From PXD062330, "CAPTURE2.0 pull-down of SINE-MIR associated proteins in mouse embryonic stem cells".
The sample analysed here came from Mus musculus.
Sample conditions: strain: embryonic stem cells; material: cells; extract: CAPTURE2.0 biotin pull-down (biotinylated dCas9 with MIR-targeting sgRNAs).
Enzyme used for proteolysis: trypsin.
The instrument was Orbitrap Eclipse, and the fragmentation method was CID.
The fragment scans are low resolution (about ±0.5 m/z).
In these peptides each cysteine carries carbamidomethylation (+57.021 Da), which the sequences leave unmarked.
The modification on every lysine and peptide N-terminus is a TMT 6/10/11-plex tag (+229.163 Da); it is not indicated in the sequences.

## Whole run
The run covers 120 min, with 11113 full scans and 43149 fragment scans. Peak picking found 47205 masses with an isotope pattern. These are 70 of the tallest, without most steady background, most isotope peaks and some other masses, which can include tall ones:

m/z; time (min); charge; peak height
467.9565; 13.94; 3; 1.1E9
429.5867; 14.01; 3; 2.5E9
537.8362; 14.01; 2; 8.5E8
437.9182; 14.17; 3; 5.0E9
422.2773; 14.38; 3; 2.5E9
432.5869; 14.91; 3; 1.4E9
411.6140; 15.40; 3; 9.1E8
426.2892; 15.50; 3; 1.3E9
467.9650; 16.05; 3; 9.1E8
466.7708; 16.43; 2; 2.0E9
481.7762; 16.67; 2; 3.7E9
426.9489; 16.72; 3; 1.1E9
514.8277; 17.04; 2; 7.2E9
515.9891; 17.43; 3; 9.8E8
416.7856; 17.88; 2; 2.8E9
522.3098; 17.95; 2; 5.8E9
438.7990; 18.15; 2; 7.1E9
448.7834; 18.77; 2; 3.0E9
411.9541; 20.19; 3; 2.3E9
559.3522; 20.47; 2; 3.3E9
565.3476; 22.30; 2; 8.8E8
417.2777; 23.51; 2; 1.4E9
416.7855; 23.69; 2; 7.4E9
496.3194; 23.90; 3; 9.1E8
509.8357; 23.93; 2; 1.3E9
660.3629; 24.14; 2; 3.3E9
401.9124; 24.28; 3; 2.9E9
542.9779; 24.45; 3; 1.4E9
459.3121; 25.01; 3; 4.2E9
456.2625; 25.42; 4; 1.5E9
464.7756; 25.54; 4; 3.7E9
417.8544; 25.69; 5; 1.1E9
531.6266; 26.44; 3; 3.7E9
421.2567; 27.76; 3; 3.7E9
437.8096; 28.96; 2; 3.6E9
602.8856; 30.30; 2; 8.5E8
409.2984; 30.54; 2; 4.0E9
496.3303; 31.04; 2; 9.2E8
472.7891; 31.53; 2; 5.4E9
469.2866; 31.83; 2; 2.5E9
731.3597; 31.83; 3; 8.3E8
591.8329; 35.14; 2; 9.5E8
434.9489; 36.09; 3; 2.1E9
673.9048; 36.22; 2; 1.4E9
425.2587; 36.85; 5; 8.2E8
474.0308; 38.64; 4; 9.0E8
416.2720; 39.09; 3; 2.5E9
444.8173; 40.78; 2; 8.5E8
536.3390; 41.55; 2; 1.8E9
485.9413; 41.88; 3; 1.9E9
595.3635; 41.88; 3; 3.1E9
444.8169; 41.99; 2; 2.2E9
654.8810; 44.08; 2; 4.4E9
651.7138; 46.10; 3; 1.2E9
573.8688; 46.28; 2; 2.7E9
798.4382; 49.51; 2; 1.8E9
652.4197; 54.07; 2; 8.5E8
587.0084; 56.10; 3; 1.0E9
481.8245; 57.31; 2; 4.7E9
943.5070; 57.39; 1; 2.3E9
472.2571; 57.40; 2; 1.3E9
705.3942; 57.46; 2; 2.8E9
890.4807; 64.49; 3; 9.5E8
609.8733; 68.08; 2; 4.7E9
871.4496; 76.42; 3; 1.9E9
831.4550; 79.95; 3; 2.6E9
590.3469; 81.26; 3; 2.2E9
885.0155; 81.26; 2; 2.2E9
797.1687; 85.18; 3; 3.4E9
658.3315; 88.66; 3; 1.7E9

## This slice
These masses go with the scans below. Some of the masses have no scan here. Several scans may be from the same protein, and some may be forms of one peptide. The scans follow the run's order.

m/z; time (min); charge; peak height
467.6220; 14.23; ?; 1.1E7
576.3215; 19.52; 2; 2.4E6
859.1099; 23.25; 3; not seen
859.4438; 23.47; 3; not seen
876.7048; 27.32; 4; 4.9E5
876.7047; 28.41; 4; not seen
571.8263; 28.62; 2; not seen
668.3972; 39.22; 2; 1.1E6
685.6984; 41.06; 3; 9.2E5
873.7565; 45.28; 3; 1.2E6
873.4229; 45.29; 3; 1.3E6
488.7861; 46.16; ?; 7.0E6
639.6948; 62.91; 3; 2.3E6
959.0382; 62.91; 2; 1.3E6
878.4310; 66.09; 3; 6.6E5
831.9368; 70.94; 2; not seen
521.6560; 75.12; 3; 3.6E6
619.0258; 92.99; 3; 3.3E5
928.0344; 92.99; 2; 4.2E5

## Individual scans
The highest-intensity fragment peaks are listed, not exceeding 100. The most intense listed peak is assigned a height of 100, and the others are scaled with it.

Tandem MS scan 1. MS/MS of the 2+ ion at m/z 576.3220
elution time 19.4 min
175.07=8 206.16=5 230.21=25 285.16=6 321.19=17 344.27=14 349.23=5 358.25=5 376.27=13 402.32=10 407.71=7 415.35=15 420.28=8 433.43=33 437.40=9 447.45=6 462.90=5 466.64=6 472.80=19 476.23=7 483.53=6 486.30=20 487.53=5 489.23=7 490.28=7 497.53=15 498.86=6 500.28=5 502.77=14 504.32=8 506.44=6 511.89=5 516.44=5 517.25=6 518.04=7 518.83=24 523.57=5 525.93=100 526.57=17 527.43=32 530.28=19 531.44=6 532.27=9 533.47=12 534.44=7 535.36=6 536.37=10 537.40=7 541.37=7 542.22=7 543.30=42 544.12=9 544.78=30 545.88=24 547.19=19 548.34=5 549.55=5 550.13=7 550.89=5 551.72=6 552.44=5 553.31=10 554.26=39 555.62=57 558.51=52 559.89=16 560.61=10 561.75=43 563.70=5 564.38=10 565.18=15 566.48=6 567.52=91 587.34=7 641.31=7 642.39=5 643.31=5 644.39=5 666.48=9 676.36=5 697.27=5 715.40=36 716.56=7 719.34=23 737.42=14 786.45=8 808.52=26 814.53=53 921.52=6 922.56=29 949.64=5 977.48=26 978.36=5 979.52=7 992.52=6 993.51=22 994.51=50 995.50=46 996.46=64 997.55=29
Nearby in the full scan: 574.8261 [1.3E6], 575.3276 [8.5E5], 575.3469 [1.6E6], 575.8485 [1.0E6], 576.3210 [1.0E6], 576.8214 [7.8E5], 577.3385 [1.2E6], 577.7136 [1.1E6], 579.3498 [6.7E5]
Interpretation: NAATQVYR (99%)
From: Zinc finger and SCAN domain containing protein 4D (Zscan4d, A7KBS4)
Ions assigned: y(1) = 175.07, y(2)-NH3 = 321.19, b(1) = 344.27, b(2) = 415.35, y(3)-NH3 = 420.28, y(3) = 437.40, b(3) = 486.30, y(4) = 565.18, parent-H2O(2+) = 567.52, b(4) = 587.34, y(5) = 666.48, b(5) = 715.40, b(5) iso1 = 716.56, y(6)-H2O = 719.34, y(6) = 737.42, y(7) = 808.52, b(6) = 814.53, b(7) = 977.48, b(7) iso1 = 978.36

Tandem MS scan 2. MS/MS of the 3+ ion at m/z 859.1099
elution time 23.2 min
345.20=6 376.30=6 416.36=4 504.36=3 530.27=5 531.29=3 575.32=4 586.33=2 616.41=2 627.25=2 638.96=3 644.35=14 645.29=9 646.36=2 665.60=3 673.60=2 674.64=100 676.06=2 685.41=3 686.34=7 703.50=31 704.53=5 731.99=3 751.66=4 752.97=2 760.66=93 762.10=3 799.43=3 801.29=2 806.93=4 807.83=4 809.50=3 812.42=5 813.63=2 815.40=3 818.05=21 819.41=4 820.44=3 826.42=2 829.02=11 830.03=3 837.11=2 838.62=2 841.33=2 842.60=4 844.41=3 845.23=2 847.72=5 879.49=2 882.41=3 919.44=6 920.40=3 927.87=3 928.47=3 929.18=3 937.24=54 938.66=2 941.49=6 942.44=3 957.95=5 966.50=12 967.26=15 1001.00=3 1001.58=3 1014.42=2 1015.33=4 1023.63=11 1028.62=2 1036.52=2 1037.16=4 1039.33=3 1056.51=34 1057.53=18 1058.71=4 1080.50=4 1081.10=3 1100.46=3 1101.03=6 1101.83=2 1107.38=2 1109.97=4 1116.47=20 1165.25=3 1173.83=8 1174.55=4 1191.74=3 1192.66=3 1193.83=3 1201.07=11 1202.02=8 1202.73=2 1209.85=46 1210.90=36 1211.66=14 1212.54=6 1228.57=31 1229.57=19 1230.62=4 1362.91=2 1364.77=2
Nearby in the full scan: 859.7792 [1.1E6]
Interpretation: DANNPAEN(deam)GDAKTDQAQK (98%)
From: Non-histone chromosomal protein HMG-17 (Hmgn2, P09602)
Ions assigned: b(1) = 345.20, y(1) = 376.30, b(2) = 416.36, y(2) = 504.36, b(3) = 530.27, y(3) = 575.32, b(4) = 644.35, y(8)(2+) = 674.64, y(4)-H2O = 685.41, y(4) = 703.50, y(4) iso1 = 704.53, y(9)(2+) = 731.99, y(10)(2+) = 760.66, b(6) = 812.42, y(11)(2+) = 818.05, b(12)(2+) = 829.02, b(13)(2+) = 879.49, y(6) = 919.44, y(6) iso1 = 920.40, b(14)(2+) = 937.24, b(7) = 941.49, b(7) iso1 = 942.44, y(14)(2+) = 966.50, b(15)(2+) = 1001.00, y(15)(2+) = 1023.63, b(8) = 1056.51, b(8) iso1 = 1057.53, y(17)(2+) = 1116.47, b(10) = 1228.57, b(10) iso1 = 1229.57

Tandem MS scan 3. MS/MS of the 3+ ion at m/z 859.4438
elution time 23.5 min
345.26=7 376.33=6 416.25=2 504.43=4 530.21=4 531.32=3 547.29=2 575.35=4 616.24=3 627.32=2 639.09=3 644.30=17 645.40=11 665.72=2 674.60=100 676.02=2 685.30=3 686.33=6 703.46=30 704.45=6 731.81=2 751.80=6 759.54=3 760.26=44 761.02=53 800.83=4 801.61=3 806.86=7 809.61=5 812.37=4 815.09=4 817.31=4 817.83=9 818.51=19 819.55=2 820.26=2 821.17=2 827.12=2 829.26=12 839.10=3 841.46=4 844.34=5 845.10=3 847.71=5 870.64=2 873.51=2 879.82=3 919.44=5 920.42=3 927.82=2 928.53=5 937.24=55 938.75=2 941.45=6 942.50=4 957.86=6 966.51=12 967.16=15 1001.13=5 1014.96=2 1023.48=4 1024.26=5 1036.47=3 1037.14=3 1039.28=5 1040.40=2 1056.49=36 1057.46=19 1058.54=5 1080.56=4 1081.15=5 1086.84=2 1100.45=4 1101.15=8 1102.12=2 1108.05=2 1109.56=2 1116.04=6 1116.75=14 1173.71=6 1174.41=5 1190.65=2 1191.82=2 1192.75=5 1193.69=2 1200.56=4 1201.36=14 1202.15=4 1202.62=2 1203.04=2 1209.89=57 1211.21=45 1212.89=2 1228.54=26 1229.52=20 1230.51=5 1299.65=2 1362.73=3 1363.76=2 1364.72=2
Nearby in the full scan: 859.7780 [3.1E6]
Interpretation: DANNPAEN(deam)GDAKTDQAQK at M+1 (90%)
From: Non-histone chromosomal protein HMG-17 (Hmgn2, P09602)
Ions assigned: b(1) = 345.26, y(1) = 376.33, b(2) = 416.25, y(2) = 504.43, b(3) = 530.21, y(3) = 575.35, b(4)-NH3 = 627.32, b(4) = 644.30, y(8)(2+) = 674.60, y(4) = 703.46, y(4) iso1 = 704.45, y(10)(2+) = 760.26, b(6) = 812.37, y(11)(2+) = 817.83, y(5) = 818.51, y(5) iso1 = 819.55, b(12)(2+) = 829.26, y(6) = 919.44, y(6) iso1 = 920.42, b(14)(2+) = 937.24, b(7) = 941.45, b(7) iso1 = 942.50, y(14)(2+) = 966.51, b(15)(2+) = 1001.13, b(16)(2+) = 1036.47, b(8) = 1056.49, b(8) iso1 = 1057.46, y(16)(2+) = 1080.56, b(10) = 1228.54, b(10) iso1 = 1229.52, b(11) = 1299.65

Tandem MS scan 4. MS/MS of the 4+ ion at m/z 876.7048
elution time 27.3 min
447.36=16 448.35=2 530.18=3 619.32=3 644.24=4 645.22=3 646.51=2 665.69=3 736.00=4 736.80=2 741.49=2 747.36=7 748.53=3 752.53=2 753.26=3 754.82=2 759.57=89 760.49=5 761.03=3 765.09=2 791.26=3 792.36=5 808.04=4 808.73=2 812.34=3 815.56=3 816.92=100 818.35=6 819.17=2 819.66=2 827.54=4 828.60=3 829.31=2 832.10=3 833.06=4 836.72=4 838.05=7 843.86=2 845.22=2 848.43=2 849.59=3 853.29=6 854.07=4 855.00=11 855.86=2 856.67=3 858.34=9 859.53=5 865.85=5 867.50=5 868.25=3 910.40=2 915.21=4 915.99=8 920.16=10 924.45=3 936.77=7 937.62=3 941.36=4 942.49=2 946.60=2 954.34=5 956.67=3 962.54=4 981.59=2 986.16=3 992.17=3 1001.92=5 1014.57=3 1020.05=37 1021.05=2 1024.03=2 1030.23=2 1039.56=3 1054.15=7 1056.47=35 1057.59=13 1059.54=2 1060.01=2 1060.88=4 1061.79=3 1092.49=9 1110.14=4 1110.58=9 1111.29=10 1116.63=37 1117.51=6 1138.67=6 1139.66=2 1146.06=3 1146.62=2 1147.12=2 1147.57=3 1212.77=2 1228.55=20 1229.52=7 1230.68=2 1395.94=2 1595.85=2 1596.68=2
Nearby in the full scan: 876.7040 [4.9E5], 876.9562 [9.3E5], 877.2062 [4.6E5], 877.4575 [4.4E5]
Against scan 2, this peptide measures about 928.48 Da heavier. The peaks in common include scan 2's b(3), b(4), b(6), b(7), b(8) and b(10). Shifted by that mass, divided by the ion's charge: scan 2's y(8)(2+) to 1138.67 (y(16)(2+) here).
Interpretation: DANNPAEN(deam)GDAKTDQAQKAEGAGDAK (95%)
From: Non-histone chromosomal protein HMG-17 (Hmgn2, P09602)
Ions assigned: y(2) = 447.36, y(2) iso1 = 448.35, b(3) = 530.18, y(4) = 619.32, b(4) = 644.24, y(6) = 747.36, y(6) iso1 = 748.53, y(16)(3+) = 759.57, b(6) = 812.34, y(18)(3+) or y(12)(2+) = 816.92, y(7)-H2O = 858.34, b(20)(3+) = 920.16, b(7) = 941.36, b(7) iso1 = 942.49, b(24)(3+) = 1020.05, b(8) = 1056.47, b(8) iso1 = 1057.59, b(17)-NH3(2+) = 1092.49, y(16)(2+) = 1138.67, b(10) = 1228.55, b(10) iso1 = 1229.52

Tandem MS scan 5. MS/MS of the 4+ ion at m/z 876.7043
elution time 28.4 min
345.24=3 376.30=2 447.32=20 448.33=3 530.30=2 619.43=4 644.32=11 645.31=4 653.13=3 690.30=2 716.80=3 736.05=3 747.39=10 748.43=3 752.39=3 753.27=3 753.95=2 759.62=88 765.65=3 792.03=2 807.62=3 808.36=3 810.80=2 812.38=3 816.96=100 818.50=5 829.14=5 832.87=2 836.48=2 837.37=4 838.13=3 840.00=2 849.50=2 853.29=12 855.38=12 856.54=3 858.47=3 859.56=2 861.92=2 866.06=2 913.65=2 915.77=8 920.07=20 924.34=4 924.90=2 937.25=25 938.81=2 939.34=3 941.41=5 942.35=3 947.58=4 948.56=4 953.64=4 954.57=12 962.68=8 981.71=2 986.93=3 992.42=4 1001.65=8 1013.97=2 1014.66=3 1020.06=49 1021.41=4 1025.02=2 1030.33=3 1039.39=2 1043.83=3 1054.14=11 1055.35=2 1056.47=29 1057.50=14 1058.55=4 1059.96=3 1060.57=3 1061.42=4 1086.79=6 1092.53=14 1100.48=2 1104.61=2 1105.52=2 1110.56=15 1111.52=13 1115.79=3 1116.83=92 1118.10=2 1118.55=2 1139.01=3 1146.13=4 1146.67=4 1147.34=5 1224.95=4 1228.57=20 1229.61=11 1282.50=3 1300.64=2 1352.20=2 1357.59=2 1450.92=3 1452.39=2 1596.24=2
The same precursor as scan 4. Shared peaks include that scan's b(8), b(10), b(20)(3+), b(24)(3+), y(2), y(4), y(6) and y(16)(3+).
Interpretation: DANNPAEN(deam)GDAKTDQAQKAEGAGDAK (95%)
From: Non-histone chromosomal protein HMG-17 (Hmgn2, P09602)
Ions assigned: b(1) = 345.24, y(1) = 376.30, y(2) = 447.32, y(2) iso1 = 448.33, b(3) = 530.30, y(4) = 619.43, b(4) = 644.32, b(4) iso1 = 645.31, y(5) = 690.30, y(6) = 747.39, y(6) iso1 = 748.43, y(11)(2+) = 752.39, y(16)(3+) = 759.62, b(6) = 812.38, y(18)(3+) or y(12)(2+) = 816.96, b(18)(3+) = 853.29, y(19)(3+) = 855.38, y(7)-H2O = 858.47, b(20)(3+) = 920.07, b(14)(2+) = 937.25, b(7) = 941.41, b(7) iso1 = 942.35, y(8) = 947.58, y(22)(3+) = 954.57, b(24)(3+) = 1020.06, y(25)(3+) = 1054.14, b(8) = 1056.47, b(8) iso1 = 1057.50, b(10) = 1228.57, b(10) iso1 = 1229.61

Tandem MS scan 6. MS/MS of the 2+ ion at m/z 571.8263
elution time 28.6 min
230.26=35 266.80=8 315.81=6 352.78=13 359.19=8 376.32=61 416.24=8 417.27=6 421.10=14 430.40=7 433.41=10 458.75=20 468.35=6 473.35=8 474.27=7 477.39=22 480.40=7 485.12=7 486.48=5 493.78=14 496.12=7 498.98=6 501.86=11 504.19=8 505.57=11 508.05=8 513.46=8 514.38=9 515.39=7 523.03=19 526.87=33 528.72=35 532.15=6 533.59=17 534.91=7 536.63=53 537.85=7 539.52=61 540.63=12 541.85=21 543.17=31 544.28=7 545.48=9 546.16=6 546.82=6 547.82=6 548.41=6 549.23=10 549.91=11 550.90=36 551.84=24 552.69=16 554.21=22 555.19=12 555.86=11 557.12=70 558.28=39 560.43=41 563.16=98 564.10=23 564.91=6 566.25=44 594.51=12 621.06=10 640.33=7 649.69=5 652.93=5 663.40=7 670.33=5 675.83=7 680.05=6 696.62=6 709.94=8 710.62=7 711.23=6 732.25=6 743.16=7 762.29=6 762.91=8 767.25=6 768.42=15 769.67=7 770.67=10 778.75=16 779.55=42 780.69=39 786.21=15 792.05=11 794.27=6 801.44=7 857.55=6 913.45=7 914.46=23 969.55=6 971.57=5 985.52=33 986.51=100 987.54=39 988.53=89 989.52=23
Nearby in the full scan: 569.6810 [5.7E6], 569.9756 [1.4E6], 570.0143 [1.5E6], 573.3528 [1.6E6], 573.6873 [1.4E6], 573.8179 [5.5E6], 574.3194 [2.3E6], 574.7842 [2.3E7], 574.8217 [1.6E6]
Interpretation: none found

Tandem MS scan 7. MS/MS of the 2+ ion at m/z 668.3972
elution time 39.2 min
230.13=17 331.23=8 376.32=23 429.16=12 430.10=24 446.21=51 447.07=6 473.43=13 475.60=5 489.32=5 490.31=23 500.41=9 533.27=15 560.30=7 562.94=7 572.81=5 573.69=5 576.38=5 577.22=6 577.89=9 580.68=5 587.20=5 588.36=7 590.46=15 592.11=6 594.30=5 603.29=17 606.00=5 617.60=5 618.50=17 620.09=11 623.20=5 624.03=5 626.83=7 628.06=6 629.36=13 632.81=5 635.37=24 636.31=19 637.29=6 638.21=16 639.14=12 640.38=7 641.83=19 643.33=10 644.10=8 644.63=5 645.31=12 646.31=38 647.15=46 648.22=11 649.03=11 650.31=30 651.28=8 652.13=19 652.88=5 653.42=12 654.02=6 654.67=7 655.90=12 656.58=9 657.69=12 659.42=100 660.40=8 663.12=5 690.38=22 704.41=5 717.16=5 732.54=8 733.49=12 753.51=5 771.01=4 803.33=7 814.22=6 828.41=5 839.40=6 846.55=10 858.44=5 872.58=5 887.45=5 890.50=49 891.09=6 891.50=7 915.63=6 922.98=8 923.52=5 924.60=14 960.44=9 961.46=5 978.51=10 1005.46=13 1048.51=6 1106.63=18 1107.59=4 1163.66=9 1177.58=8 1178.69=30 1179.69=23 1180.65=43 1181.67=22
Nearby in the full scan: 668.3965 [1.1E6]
Interpretation: TDSLSINK (99%)
From: Zinc finger and SCAN domain containing protein 4D (Zscan4d, A7KBS4)
Ions assigned: b(1) = 331.23, y(1) = 376.32, b(2) = 446.21, b(2) iso1 = 447.07, y(2) = 490.31, b(3) = 533.27, y(3) = 603.29, b(4) = 646.31, parent-H2O(2+) = 659.42, y(4) = 690.38, b(5) = 733.49, b(6)-H2O = 828.41, b(6) = 846.55, y(6)-H2O = 872.58, y(6) = 890.50, b(7) = 960.44, b(7) iso1 = 961.46, y(7) = 1005.46

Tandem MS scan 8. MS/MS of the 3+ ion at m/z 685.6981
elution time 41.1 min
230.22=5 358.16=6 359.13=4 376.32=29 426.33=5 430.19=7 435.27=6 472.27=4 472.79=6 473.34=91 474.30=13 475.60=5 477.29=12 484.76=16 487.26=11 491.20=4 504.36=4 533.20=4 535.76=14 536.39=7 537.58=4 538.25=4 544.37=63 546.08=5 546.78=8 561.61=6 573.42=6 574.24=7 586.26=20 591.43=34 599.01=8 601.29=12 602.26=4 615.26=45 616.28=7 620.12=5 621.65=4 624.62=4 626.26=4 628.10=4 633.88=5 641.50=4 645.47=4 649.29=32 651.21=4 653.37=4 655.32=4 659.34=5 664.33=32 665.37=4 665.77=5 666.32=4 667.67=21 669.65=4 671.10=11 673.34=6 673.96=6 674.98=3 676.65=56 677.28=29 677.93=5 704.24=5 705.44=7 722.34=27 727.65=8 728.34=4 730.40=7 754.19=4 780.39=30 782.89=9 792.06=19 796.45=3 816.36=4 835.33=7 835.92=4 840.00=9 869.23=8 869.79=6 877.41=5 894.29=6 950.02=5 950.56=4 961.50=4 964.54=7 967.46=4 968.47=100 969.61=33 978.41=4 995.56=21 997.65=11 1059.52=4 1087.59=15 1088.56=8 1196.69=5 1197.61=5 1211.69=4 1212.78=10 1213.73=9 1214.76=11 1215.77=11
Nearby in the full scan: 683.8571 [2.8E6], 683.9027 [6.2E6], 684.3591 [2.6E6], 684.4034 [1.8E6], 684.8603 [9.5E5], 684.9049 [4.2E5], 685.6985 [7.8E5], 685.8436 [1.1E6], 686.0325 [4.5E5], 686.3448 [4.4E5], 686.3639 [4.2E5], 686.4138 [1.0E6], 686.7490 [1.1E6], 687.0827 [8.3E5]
Interpretation: SAPTPADVPMEEQPK (99%)
From: Zinc finger and SCAN domain containing protein 4D (Zscan4d, A7KBS4)
Ions assigned: y(1) = 376.32, y(2) = 473.34, y(2) iso1 = 474.30, b(8)(2+) = 484.76, y(7)-NH3(2+) or y(7)-H2O(2+) = 535.76, y(7)(2+) = 544.37, b(4) = 586.26, b(10)(2+) = 599.01, y(3) = 601.29, y(3) iso1 = 602.26, y(4) = 730.40, b(13)-H2O(2+) = 782.89, b(13)(2+) = 792.06, b(8) = 968.47, b(8) iso1 = 969.61, y(7) = 1087.59, y(7) iso1 = 1088.56, b(10) = 1196.69, b(10) iso1 = 1197.61

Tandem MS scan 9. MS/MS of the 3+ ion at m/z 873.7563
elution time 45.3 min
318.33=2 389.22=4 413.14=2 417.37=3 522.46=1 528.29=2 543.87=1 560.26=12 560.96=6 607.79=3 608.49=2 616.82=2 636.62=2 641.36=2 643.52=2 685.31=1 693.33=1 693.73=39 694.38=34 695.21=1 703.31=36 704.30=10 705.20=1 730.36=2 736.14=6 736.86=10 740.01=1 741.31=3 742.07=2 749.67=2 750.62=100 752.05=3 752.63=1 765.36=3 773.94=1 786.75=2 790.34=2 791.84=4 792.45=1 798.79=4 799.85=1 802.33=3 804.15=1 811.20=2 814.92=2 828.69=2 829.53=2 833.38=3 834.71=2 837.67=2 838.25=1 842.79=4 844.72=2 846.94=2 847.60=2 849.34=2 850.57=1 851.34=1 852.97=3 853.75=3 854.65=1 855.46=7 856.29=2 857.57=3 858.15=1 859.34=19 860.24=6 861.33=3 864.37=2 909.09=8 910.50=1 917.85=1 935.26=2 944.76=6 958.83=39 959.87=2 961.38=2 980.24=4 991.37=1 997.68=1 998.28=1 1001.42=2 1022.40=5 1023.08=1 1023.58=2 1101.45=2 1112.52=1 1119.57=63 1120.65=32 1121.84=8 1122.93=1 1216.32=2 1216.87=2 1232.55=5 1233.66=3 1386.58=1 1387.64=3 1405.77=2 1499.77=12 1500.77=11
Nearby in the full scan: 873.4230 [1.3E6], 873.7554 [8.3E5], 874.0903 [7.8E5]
Interpretation: IYHSEPEEGDIPYGVPQDSTR at M+1 (99%)
From: Zinc finger and SCAN domain containing protein 4D (Zscan4d, A7KBS4)
Ions assigned: y(10)(2+) = 560.26, b(10)(2+) = 693.73, y(6) = 703.31, y(6) iso1 = 704.30, b(4) = 730.36, b(11)-H2O(2+) = 741.31, b(11)(2+) = 750.62, b(12)(2+) = 798.79, y(7) = 802.33, y(8) or b(5) = 859.34, b(14)(2+) = 909.09, b(15)(2+) = 958.83, y(9) = 1022.40, y(10) = 1119.57, y(10) iso1 = 1120.65, y(11) = 1232.55, y(11) iso1 = 1233.66, b(11) = 1499.77, b(11) iso1 = 1500.77

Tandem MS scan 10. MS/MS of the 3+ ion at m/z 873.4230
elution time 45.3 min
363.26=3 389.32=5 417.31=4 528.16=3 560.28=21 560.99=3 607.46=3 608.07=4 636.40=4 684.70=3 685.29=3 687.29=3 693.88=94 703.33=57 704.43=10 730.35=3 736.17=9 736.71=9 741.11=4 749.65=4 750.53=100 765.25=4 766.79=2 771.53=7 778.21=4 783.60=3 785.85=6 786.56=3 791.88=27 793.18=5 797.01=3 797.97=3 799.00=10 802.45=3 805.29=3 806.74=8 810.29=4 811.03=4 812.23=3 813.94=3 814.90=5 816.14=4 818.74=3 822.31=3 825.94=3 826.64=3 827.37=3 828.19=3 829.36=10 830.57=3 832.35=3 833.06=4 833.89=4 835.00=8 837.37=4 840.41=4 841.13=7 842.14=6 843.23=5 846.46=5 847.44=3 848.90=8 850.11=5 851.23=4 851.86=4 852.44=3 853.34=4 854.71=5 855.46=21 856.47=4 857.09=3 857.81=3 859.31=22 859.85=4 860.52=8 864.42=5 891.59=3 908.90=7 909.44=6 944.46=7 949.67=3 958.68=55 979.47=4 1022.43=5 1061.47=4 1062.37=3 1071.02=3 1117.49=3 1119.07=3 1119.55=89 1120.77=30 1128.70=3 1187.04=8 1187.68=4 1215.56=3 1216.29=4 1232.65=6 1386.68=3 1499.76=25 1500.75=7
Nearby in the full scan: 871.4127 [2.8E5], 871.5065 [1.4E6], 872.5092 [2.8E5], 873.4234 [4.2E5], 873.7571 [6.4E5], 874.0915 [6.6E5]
Interpretation: IYHSEPEEGDIPYGVPQDSTR (99%)
From: Zinc finger and SCAN domain containing protein 4D (Zscan4d, A7KBS4)
Ions assigned: y(3) = 363.26, y(10)(2+) = 560.28, b(10)(2+) = 693.88, y(6) = 703.33, y(6) iso1 = 704.43, b(4) = 730.35, b(11)(2+) = 750.53, b(12)(2+) = 799.00, y(7) = 802.45, y(8) or b(5) = 859.31, b(15)(2+) = 958.68, y(9) = 1022.43, y(10) = 1119.55, y(11) = 1232.65, b(11) = 1499.76, b(11) iso1 = 1500.75

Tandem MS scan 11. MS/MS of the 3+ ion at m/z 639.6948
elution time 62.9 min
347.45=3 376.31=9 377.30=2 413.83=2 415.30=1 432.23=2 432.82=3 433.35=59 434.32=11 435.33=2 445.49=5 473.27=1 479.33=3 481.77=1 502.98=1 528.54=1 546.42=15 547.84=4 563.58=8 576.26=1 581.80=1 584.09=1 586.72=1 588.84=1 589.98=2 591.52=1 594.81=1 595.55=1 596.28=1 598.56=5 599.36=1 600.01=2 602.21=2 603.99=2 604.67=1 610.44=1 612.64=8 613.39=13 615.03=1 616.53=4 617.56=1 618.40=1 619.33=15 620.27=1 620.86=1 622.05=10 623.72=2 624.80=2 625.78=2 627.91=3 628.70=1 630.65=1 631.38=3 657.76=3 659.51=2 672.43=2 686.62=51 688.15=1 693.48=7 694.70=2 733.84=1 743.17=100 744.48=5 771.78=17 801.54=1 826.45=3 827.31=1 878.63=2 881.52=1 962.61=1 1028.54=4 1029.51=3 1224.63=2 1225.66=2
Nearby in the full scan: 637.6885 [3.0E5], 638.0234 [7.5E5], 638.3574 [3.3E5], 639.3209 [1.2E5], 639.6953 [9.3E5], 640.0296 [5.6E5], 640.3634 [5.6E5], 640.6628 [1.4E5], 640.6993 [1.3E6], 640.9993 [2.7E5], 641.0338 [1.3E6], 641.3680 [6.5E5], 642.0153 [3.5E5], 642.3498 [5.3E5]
Interpretation: QEEPISDPVFLGK (99%)
From: Zinc finger and SCAN domain containing protein 4D (Zscan4d, A7KBS4)
Ions assigned: y(4)(2+) = 347.45, y(1) = 376.31, y(1) iso1 = 377.30, y(2) = 433.35, y(2) iso1 = 434.32, y(6)(2+) = 445.49, y(3) = 546.42, b(8)(2+) = 563.58, b(9)-H2O(2+) = 603.99, b(10)(2+) = 686.62, y(4) = 693.48, b(11)(2+) = 743.17, b(12)(2+) or y(12)-H2O(2+) = 771.78, b(5) = 826.45, b(5) iso1 = 827.31, b(7) = 1028.54, b(7) iso1 = 1029.51, b(9) = 1224.63, b(9) iso1 = 1225.66

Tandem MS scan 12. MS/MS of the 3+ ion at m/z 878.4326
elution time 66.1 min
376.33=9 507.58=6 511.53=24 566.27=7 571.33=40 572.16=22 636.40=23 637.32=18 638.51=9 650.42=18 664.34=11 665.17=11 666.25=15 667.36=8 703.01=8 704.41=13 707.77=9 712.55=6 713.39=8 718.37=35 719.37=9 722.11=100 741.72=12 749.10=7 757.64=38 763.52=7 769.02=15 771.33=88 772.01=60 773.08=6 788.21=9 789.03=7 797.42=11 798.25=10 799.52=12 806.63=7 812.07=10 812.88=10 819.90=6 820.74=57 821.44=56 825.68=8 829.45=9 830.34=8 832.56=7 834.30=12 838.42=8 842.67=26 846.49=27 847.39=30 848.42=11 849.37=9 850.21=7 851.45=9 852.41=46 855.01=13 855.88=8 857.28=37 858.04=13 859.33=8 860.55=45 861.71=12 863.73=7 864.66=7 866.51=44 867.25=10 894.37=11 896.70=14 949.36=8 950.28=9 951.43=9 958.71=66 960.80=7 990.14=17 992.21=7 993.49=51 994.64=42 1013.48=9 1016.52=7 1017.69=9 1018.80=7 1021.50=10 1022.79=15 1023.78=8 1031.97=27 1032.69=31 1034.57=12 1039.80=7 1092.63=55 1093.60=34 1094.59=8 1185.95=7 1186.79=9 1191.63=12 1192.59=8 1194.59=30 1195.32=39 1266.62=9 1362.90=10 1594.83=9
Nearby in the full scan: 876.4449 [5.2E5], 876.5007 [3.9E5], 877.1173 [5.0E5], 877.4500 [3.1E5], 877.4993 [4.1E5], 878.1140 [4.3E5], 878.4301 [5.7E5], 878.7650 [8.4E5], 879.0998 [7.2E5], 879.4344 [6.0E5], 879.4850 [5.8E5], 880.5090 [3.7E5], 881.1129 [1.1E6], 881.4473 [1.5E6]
Interpretation: EQYPEHEEGNVVFQFPLDAR (99%)
From: Zinc finger and SCAN domain containing protein 4D (Zscan4d, A7KBS4)
Ions assigned: y(5) = 571.33, b(8)(2+) = 636.40, b(3) = 650.42, y(6) = 718.37, y(6) iso1 = 719.37, b(10)(2+) = 722.11, b(11)(2+) = 771.33, b(12)-H2O(2+) = 812.07, b(12)(2+) = 820.74, y(7)-NH3 = 829.45, y(7) = 846.49, b(5)-NH3 = 859.33, b(13)(2+) = 894.37, b(14)(2+) = 958.71, y(8) = 993.49, b(6) = 1013.48, b(15)(2+) = 1031.97, y(9) = 1092.63, y(9) iso1 = 1093.60, y(10) = 1191.63, y(10) iso1 = 1192.59, b(18)(2+) = 1194.59

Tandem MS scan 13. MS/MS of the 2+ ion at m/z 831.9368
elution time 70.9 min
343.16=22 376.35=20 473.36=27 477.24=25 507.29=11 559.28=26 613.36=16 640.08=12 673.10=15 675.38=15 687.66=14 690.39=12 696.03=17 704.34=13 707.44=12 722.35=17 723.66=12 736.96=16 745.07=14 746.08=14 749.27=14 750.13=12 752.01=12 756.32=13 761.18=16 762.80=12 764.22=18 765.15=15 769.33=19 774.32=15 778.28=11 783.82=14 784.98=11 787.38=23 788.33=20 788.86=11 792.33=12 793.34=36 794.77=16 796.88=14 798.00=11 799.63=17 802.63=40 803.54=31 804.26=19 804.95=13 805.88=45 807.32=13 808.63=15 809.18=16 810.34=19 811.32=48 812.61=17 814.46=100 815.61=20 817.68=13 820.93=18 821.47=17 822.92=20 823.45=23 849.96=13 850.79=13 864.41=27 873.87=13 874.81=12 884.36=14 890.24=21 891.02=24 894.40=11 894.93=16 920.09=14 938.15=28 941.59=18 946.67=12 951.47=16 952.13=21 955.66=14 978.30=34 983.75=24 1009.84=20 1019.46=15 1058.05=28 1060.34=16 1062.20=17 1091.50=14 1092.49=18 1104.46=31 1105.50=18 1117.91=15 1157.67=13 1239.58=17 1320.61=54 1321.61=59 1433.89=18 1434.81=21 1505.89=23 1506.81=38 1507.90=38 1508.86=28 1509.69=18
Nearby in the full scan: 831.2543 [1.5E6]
Interpretation: ISEYAANIFYSR (90%)
From: Ubiquitin carboxyl-terminal hydrolase 48 (Usp48, Q3V0C5)
Ions assigned: b(1) = 343.16, b(3) = 559.28, b(4)-H2O = 704.34, b(4) = 722.35, b(5) = 793.34, parent-H2O(2+) = 822.92, b(6) = 864.41, b(7) = 978.30, b(8) = 1091.50, y(9) = 1104.46, y(9) iso1 = 1105.50, y(11) = 1320.61

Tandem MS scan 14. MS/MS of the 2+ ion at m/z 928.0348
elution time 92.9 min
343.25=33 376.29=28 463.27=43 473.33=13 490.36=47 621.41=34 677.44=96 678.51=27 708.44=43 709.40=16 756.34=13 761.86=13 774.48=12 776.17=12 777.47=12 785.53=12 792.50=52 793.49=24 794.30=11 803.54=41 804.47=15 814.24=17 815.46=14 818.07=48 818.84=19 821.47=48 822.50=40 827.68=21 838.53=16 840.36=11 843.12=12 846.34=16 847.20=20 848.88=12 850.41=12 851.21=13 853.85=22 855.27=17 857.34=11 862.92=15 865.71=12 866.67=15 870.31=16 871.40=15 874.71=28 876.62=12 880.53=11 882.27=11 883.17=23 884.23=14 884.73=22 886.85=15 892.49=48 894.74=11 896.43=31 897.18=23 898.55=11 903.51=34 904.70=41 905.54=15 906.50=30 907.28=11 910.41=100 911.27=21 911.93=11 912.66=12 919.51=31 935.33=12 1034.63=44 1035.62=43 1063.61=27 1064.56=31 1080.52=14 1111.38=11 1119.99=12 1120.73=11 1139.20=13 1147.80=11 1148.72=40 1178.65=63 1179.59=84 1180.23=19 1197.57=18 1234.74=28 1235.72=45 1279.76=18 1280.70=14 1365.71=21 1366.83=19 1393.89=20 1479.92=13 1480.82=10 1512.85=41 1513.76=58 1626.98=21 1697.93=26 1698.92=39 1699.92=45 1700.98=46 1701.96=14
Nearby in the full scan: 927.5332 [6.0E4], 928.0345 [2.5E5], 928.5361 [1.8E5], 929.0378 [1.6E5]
Interpretation: LFMSLLEDTLSK (99%)
From: Ubiquitin carboxyl-terminal hydrolase 48 (Usp48, Q3V0C5)
Ions assigned: b(1) = 343.25, y(1) = 376.29, y(2) = 463.27, b(2) = 490.36, b(3) = 621.41, y(4) = 677.44, y(4) iso1 = 678.51, b(4) = 708.44, b(4) iso1 = 709.40, y(5)-H2O = 774.48, y(5) = 792.50, b(5)-H2O = 803.54, b(5)-H2O iso1 = 804.47, b(5) = 821.47, y(7) = 1034.63, b(7) = 1063.61, y(8) = 1147.80, b(8) = 1178.65, y(9) = 1234.74, b(9) = 1279.76, b(9) iso1 = 1280.70, y(10) = 1365.71, y(10) iso1 = 1366.83, b(11) = 1479.92, b(11) iso1 = 1480.82, y(11) = 1512.85

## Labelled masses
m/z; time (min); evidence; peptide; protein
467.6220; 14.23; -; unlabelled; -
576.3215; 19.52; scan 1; NAATQVYR; Zscan4d
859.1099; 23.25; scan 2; DANNPAEN(deam)GDAKTDQAQK; Hmgn2
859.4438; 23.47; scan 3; DANNPAEN(deam)GDAKTDQAQK at M+1; Hmgn2
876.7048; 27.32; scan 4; DANNPAEN(deam)GDAKTDQAQKAEGAGDAK; Hmgn2
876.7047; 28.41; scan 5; DANNPAEN(deam)GDAKTDQAQKAEGAGDAK; Hmgn2
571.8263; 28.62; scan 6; unlabelled; -
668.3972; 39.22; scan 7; TDSLSINK; Zscan4d
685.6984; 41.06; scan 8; SAPTPADVPMEEQPK; Zscan4d
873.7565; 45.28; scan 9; IYHSEPEEGDIPYGVPQDSTR at M+1; Zscan4d
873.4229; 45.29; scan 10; IYHSEPEEGDIPYGVPQDSTR; Zscan4d
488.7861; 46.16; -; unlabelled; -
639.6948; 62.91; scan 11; QEEPISDPVFLGK; Zscan4d
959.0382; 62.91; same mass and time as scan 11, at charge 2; QEEPISDPVFLGK; Zscan4d
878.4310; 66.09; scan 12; EQYPEHEEGNVVFQFPLDAR; Zscan4d
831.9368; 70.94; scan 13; ISEYAANIFYSR; Usp48
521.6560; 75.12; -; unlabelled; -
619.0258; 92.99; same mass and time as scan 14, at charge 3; LFMSLLEDTLSK; Usp48
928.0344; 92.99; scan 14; LFMSLLEDTLSK; Usp48

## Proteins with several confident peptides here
- Scans 1, 7, 8, 9, 10, 11 and 12: 6 peptides of Zinc finger and SCAN domain containing protein 4D (Zscan4d, A7KBS4). These scans cover residues 216-235, 250-264, 284-291, 300-307, 309-329 and 361-373 of its 506 residues.
- Scans 2, 3, 4 and 5: 2 peptides of Non-histone chromosomal protein HMG-17 (Hmgn2, P09602). These scans cover residues 65-90 of its 90 residues.
- Scans 13 and 14: 2 peptides of Ubiquitin carboxyl-terminal hydrolase 48 (Usp48, Q3V0C5). These scans cover residues 188-199 and 529-540 of its 1052 residues.